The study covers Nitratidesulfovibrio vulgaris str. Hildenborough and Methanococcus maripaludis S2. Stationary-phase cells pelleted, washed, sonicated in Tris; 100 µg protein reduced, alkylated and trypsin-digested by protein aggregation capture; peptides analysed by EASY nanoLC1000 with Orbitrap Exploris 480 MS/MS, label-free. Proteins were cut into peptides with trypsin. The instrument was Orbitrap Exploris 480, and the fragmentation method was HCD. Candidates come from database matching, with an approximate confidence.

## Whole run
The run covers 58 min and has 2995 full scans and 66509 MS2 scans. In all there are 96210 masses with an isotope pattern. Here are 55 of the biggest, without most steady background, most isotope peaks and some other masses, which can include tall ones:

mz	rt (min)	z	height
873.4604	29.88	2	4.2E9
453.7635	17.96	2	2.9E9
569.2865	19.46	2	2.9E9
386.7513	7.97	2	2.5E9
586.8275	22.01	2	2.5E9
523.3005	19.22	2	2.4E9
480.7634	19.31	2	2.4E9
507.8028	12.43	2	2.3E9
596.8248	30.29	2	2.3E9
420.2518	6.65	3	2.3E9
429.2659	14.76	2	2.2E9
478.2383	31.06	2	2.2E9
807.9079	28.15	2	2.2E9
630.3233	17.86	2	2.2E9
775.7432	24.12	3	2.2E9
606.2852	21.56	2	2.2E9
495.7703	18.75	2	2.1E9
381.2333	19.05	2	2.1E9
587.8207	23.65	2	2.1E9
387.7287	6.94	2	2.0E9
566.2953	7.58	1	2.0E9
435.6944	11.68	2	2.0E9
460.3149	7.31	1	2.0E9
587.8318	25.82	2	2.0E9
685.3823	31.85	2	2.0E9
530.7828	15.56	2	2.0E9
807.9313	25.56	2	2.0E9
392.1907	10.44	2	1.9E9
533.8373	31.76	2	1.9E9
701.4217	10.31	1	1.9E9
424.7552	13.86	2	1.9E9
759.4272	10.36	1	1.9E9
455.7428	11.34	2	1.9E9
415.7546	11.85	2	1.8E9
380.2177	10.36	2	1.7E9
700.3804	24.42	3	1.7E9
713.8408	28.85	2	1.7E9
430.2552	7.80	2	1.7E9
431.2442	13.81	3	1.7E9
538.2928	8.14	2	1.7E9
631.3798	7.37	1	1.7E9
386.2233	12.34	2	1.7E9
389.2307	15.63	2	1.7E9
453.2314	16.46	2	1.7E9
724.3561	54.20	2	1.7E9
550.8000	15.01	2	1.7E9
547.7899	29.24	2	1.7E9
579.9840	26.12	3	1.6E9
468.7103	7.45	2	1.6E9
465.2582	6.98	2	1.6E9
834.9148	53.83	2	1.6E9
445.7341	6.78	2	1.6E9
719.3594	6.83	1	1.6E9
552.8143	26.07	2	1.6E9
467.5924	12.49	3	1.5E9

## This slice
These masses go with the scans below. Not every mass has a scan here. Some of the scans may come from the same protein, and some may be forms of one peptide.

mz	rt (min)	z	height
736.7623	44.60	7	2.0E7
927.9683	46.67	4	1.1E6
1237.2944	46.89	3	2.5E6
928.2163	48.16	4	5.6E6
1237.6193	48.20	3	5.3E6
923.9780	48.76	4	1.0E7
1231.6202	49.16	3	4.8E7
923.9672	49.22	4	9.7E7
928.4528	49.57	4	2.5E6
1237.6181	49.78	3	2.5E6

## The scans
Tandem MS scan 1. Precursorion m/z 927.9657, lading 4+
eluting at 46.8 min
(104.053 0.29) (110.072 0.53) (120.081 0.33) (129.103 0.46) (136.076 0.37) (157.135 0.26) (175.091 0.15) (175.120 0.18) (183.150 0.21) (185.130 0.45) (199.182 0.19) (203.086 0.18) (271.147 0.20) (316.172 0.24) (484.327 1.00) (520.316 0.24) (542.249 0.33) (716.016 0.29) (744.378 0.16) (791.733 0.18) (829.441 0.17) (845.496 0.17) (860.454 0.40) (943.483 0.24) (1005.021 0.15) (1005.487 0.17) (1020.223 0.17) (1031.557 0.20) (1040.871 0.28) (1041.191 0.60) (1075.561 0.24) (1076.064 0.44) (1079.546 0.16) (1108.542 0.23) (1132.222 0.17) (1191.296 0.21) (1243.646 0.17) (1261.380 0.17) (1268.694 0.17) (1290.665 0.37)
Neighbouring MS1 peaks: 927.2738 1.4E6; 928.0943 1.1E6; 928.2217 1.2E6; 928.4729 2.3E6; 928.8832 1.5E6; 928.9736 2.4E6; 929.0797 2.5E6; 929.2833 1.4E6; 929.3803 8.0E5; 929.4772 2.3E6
Candidate peptides:
1) IAMASDPESLDPHM[+15.9949]QLSGPILAYSHWVFDPLVR	0.85
2) other	0.15
Protein: Oligopeptide/dipeptide ABC transporter, periplasmic oligopeptide/dipeptide-binding protein (DVU_0169, Q72FP4, Nitratidesulfovibrio vulgaris)
Peaks accounted for: immonium M = 104.053 | immonium H = 110.072 | immonium F = 120.081 | immonium Y = 136.076 | a2 = 157.135 | internal AM-CO = 175.091 | y1 = 175.120 | b2 = 185.130 | internal AM = 203.086 | b3 = 316.172 | y4 = 484.327 | internal PESLD = 542.249 | y7 = 845.496 | y22(3+) = 860.454 | y27(3+) = 1040.871

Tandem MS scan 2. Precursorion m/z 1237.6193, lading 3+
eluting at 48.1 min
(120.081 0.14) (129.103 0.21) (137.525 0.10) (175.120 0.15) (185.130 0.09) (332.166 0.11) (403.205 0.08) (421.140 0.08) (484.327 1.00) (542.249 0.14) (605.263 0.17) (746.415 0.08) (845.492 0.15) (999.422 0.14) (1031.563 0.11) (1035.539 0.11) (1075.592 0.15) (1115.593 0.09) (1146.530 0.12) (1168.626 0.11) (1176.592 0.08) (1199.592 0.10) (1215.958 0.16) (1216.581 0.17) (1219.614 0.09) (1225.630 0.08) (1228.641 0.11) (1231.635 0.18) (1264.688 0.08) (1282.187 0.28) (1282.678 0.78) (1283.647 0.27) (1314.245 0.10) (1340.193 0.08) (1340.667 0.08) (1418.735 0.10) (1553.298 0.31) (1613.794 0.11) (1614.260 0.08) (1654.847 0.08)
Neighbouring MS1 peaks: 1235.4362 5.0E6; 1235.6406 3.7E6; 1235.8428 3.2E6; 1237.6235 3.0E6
Candidate peptides:
1) IAM[+15.9949]ASDPESLDPHMQ[+0.9840]LSGPILAYSHWVFDPLVR isolated at M+1	0.80
2) IAM[+15.9949]ASDPESLDPHMQLSGPILAYSHWVFDPLVR isolated at M+2	0.10
The extra dalton could be deamidation or an isotope peak.
Protein: Oligopeptide/dipeptide ABC transporter, periplasmic oligopeptide/dipeptide-binding protein (DVU_0169, Q72FP4, Nitratidesulfovibrio vulgaris)
Peaks accounted for under the best match: immonium F = 120.081 | y1 = 175.120 | b2 = 185.130 | b3 = 332.166 | b4 = 403.205 | internal M[+15.9949]ASD = 421.140 | y4 = 484.327 | internal PESLD = 542.249 | b6 = 605.263 | y6 = 746.415 | y7 = 845.492 | y8 = 1031.563 | b22(2+) = 1146.530 | y9 = 1168.626 | y32(3+) = 1199.592 | y21-NH3(2+) = 1225.630 | y22(2+) = 1282.678 | y23(2+) = 1340.193 | y11 = 1418.735 | y27(2+) = 1553.298

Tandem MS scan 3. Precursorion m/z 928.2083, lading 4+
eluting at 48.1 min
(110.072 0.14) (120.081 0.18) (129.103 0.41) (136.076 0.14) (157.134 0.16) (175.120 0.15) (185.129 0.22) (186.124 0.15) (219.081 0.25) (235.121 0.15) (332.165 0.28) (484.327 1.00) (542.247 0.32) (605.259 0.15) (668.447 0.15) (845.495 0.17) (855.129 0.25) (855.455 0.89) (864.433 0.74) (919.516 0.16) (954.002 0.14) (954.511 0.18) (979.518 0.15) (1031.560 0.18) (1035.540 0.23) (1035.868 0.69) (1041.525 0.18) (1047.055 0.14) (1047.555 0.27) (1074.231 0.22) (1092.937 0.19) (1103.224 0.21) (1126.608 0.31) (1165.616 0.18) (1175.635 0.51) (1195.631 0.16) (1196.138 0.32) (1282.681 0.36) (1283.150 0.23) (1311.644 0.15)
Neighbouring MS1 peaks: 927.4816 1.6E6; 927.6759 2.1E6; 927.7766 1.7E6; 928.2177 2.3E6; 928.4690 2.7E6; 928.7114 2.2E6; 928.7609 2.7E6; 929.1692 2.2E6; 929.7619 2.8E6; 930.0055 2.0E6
Candidate peptides: unknown

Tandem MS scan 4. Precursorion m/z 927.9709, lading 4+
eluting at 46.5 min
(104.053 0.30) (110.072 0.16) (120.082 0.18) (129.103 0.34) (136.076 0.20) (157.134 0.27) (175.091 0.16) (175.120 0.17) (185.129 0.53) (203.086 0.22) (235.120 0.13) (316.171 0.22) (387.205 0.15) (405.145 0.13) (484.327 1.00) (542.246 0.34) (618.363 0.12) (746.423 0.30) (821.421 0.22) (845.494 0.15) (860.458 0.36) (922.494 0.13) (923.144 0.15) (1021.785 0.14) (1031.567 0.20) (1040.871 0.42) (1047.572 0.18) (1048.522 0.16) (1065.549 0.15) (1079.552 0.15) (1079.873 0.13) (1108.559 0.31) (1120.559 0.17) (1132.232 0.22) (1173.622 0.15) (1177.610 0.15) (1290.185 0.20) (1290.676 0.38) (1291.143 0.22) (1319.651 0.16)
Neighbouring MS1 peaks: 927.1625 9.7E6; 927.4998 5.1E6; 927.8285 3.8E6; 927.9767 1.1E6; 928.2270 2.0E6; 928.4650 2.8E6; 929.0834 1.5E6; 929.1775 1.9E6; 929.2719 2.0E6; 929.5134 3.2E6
The same precursor as scan 1 and at about the same time. Shared peaks include that scan's b2, b3, y1, y4, y7, y22(3+) and y27(3+).
Candidate peptides:
1) IAMASDPESLDPHM[+15.9949]QLSGPILAYSHWVFDPLVR	0.90
Protein: Oligopeptide/dipeptide ABC transporter, periplasmic oligopeptide/dipeptide-binding protein (DVU_0169, Q72FP4, Nitratidesulfovibrio vulgaris)
Peaks accounted for: immonium M = 104.053 | immonium H = 110.072 | immonium F = 120.082 | immonium Y = 136.076 | a2 = 157.134 | internal AM-CO = 175.091 | y1 = 175.120 | b2 = 185.129 | internal AM = 203.086 | internal PH = 235.120 | b3 = 316.171 | b4 = 387.205 | internal MASD = 405.145 | y4 = 484.327 | internal PESLD = 542.246 | y6 = 746.423 | y7 = 845.494 | y22(3+) = 860.458 | y8 = 1031.567 | y27(3+) = 1040.871 | y22(2+) = 1290.185 | y22(2+)+i = 1290.676

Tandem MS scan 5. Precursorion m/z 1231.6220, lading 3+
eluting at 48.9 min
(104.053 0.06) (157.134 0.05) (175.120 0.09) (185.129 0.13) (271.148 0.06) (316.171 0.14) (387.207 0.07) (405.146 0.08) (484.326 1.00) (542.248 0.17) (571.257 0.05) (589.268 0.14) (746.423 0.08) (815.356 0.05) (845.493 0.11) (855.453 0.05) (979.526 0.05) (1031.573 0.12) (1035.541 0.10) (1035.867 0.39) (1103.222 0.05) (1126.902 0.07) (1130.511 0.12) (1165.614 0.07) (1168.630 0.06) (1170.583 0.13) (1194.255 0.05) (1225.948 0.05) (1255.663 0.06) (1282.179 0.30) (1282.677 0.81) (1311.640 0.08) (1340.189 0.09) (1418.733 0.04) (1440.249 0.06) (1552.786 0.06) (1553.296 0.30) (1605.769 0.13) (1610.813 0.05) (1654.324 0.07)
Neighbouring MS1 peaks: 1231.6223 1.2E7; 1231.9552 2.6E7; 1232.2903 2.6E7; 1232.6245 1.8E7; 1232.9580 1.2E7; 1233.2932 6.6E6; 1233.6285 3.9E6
Compared with scan 1, this peptide measures about 15.99 Da lighter. Recurring here: that scan's b2, b3, y1, y4 and y7.
Candidate peptides:
1) IAMASDPESLDPHMQLSGPILAYSHWVFDPLVR	0.90
Protein: Oligopeptide/dipeptide ABC transporter, periplasmic oligopeptide/dipeptide-binding protein (DVU_0169, Q72FP4, Nitratidesulfovibrio vulgaris)
Peaks accounted for: immonium M = 104.053 | a2 = 157.134 | y1 = 175.120 | b2 = 185.129 | b3 = 316.171 | b4 = 387.207 | internal MASD = 405.146 | y4 = 484.326 | internal PESLD = 542.248 | b6-H2O = 571.257 | b6 = 589.268 | y6 = 746.423 | b8 = 815.356 | y7 = 845.493 | y8 = 1031.573 | b11 = 1130.511 | y9 = 1168.630 | parent-NH3(3+) = 1225.948 | y10 = 1255.663 | y22(2+) = 1282.179 | y22(2+)+i = 1282.677 | y11 = 1418.733 | y27(2+) = 1552.786

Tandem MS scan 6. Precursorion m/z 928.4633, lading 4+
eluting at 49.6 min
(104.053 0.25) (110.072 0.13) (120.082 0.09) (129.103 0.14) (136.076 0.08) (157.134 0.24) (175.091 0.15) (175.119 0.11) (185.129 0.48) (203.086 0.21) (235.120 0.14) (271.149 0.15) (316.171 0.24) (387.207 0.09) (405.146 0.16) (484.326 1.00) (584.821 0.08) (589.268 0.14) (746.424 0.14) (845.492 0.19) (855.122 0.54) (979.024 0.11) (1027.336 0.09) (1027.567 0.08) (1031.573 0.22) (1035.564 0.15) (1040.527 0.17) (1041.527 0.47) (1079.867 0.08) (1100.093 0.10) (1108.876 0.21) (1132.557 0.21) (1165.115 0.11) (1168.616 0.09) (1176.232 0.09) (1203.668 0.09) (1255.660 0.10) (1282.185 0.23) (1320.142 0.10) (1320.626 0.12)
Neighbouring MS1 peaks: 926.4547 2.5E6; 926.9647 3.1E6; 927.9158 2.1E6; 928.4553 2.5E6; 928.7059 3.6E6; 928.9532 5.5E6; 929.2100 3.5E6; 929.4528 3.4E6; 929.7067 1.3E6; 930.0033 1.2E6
Candidate peptides:
1) IAMASDPESLDPH[+15.9949]MQLSGPILAYSHWVFDPLVR isolated at M+2	0.45
2) IAMASDP[+15.9949]ESLDPHMQLSGPILAYSHWVFDPLVR isolated at M+2	0.25
3) IAMASDPESLDP[+15.9949]HMQLSGPILAYSHWVFDPLVR isolated at M+2	0.10
4) IAMASDPESLDPHM[+15.9949]QLSGPILAYSHWVFDPLVR isolated at M+2	0.05
Localization is not certain.
Protein: Oligopeptide/dipeptide ABC transporter, periplasmic oligopeptide/dipeptide-binding protein (DVU_0169, Q72FP4, Nitratidesulfovibrio vulgaris)
Peaks accounted for under the best match: immonium M = 104.053 | immonium H = 110.072 | immonium F = 120.082 | immonium Y = 136.076 | a2 = 157.134 | internal AM-CO = 175.091 | y1 = 175.119 | b2 = 185.129 | internal AM = 203.086 | b3 = 316.171 | b4 = 387.207 | internal MASD = 405.146 | y4 = 484.326 | y9(2+) = 584.821 | b6 = 589.268 | y6 = 746.424 | y7 = 845.492 | y17(2+) = 979.024 | y8 = 1031.573 | y18(2+) = 1035.564 | y20(2+) = 1165.115 | y10 = 1255.660

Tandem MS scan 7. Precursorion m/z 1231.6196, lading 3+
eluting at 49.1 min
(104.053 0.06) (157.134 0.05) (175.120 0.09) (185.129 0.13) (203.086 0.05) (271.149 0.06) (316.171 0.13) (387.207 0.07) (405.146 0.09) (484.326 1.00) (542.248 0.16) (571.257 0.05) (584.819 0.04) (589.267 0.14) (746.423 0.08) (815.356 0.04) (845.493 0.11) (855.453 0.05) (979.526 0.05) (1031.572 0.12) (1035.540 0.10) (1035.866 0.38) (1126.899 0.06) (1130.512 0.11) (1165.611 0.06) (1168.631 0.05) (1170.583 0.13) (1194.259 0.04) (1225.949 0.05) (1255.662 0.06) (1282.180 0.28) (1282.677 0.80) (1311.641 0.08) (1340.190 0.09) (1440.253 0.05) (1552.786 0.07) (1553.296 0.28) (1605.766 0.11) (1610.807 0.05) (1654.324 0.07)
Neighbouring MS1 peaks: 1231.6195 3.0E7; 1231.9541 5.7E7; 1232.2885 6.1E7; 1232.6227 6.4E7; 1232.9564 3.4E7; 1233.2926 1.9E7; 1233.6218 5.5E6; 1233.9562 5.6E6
Same precursor as scan 5 and at about the same time. The peaks in common include scan 5's y4, y6, y7, y8, y9, y10, y22(2+) and y27(2+).
Candidate peptides:
1) IAMASDPESLDPHMQLSGPILAYSHWVFDPLVR	0.90
Protein: Oligopeptide/dipeptide ABC transporter, periplasmic oligopeptide/dipeptide-binding protein (DVU_0169, Q72FP4, Nitratidesulfovibrio vulgaris)
Peaks accounted for: immonium M = 104.053 | a2 = 157.134 | y1 = 175.120 | b2 = 185.129 | internal AM = 203.086 | b3 = 316.171 | b4 = 387.207 | internal MASD = 405.146 | y4 = 484.326 | internal PESLD = 542.248 | b6-H2O = 571.257 | y9(2+) = 584.819 | b6 = 589.267 | y6 = 746.423 | b8 = 815.356 | y7 = 845.493 | y8 = 1031.572 | b11 = 1130.512 | y9 = 1168.631 | parent-NH3(3+) = 1225.949 | y10 = 1255.662 | y22(2+) = 1282.180 | y22(2+)+i = 1282.677 | y27(2+) = 1552.786

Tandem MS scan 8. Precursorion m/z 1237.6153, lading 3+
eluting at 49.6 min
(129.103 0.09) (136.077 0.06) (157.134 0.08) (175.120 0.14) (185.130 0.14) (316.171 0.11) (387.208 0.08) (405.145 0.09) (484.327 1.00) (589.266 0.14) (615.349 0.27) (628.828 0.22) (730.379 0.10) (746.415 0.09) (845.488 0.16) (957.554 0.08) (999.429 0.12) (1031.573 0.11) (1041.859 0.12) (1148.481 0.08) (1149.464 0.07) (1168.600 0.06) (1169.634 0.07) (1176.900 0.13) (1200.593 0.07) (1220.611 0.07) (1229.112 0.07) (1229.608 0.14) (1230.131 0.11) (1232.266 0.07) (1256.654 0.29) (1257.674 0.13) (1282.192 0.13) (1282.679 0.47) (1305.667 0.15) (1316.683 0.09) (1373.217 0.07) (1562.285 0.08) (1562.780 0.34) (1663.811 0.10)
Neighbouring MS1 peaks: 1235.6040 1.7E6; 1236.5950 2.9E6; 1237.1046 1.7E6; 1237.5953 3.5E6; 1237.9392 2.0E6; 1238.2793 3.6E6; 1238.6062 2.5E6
Candidate peptides:
1) IAMASDP[+15.9949]ESLDPHMQLSGPILAYSHWVFDPLVR isolated at M+2	0.25
2) IAMASDPESLDPHM[+15.9949]QLSGPILAYSHWVFDPLVR isolated at M+2	0.20
3) IAMASDPESLDPHMQLSGPILAYSH[+15.9949]WVFDPLVR isolated at M+2	0.15
4) IAMASDPESLDPH[+15.9949]MQLSGPILAYSHWVFDPLVR isolated at M+2	0.10
5) other	0.30
Localization is not certain.
Protein: Oligopeptide/dipeptide ABC transporter, periplasmic oligopeptide/dipeptide-binding protein (DVU_0169, Q72FP4, Nitratidesulfovibrio vulgaris), if the peptide is right
Peaks accounted for under the best match: immonium Y = 136.077 | a2 = 157.134 | y1 = 175.120 | b2 = 185.130 | b3 = 316.171 | b4 = 387.208 | internal MASD = 405.145 | y4 = 484.327 | b6 = 589.266 | y6 = 746.415 | y7 = 845.488 | y8 = 1031.573

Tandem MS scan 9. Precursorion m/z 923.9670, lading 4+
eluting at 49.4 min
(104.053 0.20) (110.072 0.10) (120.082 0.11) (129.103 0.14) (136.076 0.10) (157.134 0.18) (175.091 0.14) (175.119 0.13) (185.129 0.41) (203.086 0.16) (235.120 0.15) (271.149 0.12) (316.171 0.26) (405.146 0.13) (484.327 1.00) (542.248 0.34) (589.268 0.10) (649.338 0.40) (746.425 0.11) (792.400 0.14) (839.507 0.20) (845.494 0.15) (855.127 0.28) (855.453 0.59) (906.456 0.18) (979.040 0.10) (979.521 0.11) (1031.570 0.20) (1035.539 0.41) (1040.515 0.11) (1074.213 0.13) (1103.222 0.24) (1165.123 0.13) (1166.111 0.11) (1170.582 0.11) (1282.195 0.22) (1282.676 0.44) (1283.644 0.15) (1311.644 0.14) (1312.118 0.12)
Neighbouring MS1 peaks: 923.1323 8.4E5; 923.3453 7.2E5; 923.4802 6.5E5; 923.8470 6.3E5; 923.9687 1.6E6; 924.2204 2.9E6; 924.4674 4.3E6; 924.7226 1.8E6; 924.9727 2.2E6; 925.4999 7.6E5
The same neutral mass as scan 7, at another charge and at about the same time. The peaks in common include scan 7's b2, b3, b6, y1, y4, y6, y7 and y8.
Candidate peptides:
1) IAMASDPESLDPHMQLSGPILAYSHWVFDPLVR	0.90
Protein: Oligopeptide/dipeptide ABC transporter, periplasmic oligopeptide/dipeptide-binding protein (DVU_0169, Q72FP4, Nitratidesulfovibrio vulgaris)
Peaks accounted for: immonium M = 104.053 | immonium H = 110.072 | immonium F = 120.082 | immonium Y = 136.076 | a2 = 157.134 | internal AM-CO = 175.091 | y1 = 175.119 | b2 = 185.129 | internal AM = 203.086 | internal PH = 235.120 | b3 = 316.171 | internal MASD = 405.146 | y4 = 484.327 | internal PESLD = 542.248 | b6 = 589.268 | y6 = 746.425 | y7 = 845.494 | y22(3+) = 855.127 | y8 = 1031.570 | y27(3+) = 1035.539 | y20(2+) = 1165.123

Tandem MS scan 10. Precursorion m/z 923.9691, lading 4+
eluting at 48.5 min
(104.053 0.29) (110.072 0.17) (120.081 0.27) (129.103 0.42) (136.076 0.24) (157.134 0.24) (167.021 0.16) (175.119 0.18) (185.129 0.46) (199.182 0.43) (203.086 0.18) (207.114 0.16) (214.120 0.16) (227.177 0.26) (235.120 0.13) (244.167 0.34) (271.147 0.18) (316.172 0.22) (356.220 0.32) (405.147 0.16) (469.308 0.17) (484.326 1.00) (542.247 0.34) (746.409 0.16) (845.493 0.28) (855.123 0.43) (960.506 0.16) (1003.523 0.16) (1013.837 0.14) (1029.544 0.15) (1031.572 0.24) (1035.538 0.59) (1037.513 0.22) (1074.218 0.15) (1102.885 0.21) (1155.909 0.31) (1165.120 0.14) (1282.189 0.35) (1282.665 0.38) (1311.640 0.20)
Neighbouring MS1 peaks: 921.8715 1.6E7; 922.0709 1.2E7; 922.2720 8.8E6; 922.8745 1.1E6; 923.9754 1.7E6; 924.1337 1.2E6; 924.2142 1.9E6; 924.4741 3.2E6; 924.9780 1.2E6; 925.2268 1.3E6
The same neutral mass as scan 5, at another charge and at about the same time. The peaks in common include that scan's b2, b3, y1, y4, y7, y8 and y22(2+).
Candidate peptides:
1) IAMASDPESLDPHMQLSGPILAYSHWVFDPLVR	0.90
Protein: Oligopeptide/dipeptide ABC transporter, periplasmic oligopeptide/dipeptide-binding protein (DVU_0169, Q72FP4, Nitratidesulfovibrio vulgaris)
Peaks accounted for: immonium M = 104.053 | immonium H = 110.072 | immonium F = 120.081 | immonium Y = 136.076 | a2 = 157.134 | y1 = 175.119 | b2 = 185.129 | internal IL-CO = 199.182 | internal AM = 203.086 | internal IL = 227.177 | internal PH = 235.120 | b3 = 316.172 | internal MASD = 405.147 | y4 = 484.326 | internal PESLD = 542.247 | y7 = 845.493 | y22(3+) = 855.123 | y8 = 1031.572 | y27(3+) = 1035.538 | y29(3+) = 1102.885 | y20(2+) = 1165.120 | y22(2+) = 1282.189

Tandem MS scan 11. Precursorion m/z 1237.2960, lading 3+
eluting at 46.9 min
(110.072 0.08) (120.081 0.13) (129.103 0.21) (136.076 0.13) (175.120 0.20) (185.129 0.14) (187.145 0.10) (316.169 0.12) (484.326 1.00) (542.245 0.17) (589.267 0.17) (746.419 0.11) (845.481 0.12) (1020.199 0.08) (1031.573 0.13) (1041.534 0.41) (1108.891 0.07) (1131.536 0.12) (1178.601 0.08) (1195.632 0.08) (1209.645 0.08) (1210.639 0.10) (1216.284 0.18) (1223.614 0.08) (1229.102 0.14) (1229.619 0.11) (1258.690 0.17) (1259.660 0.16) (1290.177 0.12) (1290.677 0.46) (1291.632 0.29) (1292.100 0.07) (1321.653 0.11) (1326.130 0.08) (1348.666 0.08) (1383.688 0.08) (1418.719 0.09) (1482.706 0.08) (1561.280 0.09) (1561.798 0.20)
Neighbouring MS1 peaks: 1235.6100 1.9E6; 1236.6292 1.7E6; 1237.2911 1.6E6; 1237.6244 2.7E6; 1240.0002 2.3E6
Candidate peptides:
1) IAMASDPESLDPHM[+15.9949]Q[+0.9840]LSGPILAYSHWVFDPLVR	0.45
2) IAMASDPESLDPHM[+15.9949]QLSGPILAYSHWVFDPLVR isolated at M+1	0.25
3) IAMASDPESLDPH[+15.9949]MQLSGPILAYSHWVFDPLVR isolated at M+1	0.15
4) other	0.15
Protein: Oligopeptide/dipeptide ABC transporter, periplasmic oligopeptide/dipeptide-binding protein (DVU_0169, Q72FP4, Nitratidesulfovibrio vulgaris), if the peptide is right
Peaks accounted for under the best match: immonium H = 110.072 | immonium F = 120.081 | immonium Y = 136.076 | y1 = 175.120 | b2 = 185.129 | b3 = 316.169 | y4 = 484.326 | internal PESLD = 542.245 | b6 = 589.267 | y6 = 746.419 | y7 = 845.481 | y8 = 1031.573 | y22(2+) = 1290.677 | y11 = 1418.719 | b27(2+) = 1482.706 | y27(2+) = 1561.280

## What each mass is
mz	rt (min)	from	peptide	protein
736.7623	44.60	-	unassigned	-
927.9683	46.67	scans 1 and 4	IAMASDPESLDPHM[+15.9949]QLSGPILAYSHWVFDPLVR	Oligopeptide/dipeptide ABC transporter, periplasmic oligopeptide/dipeptide-binding protein (Q72FP4)
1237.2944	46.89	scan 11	IAMASDPESLDPHM[+15.9949]Q[+0.9840]LSGPILAYSHWVFDPLVR (only a guess)	Oligopeptide/dipeptide ABC transporter, periplasmic oligopeptide/dipeptide-binding protein (Q72FP4), if the peptide is right
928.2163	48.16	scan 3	unassigned	-
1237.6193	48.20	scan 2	IAM[+15.9949]ASDPESLDPHMQ[+0.9840]LSGPILAYSHWVFDPLVR isolated at M+1 (uncertain)	Oligopeptide/dipeptide ABC transporter, periplasmic oligopeptide/dipeptide-binding protein (Q72FP4)
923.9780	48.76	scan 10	IAMASDPESLDPHMQLSGPILAYSHWVFDPLVR	Oligopeptide/dipeptide ABC transporter, periplasmic oligopeptide/dipeptide-binding protein (Q72FP4)
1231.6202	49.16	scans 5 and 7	IAMASDPESLDPHMQLSGPILAYSHWVFDPLVR	Oligopeptide/dipeptide ABC transporter, periplasmic oligopeptide/dipeptide-binding protein (Q72FP4)
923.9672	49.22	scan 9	IAMASDPESLDPHMQLSGPILAYSHWVFDPLVR	Oligopeptide/dipeptide ABC transporter, periplasmic oligopeptide/dipeptide-binding protein (Q72FP4)
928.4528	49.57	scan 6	IAMASDPESLDPH[+15.9949]MQLSGPILAYSHWVFDPLVR isolated at M+2 (site uncertain)	Oligopeptide/dipeptide ABC transporter, periplasmic oligopeptide/dipeptide-binding protein (Q72FP4)
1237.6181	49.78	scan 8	IAMASDP[+15.9949]ESLDPHMQLSGPILAYSHWVFDPLVR isolated at M+2 (only a guess)	Oligopeptide/dipeptide ABC transporter, periplasmic oligopeptide/dipeptide-binding protein (Q72FP4), if the peptide is right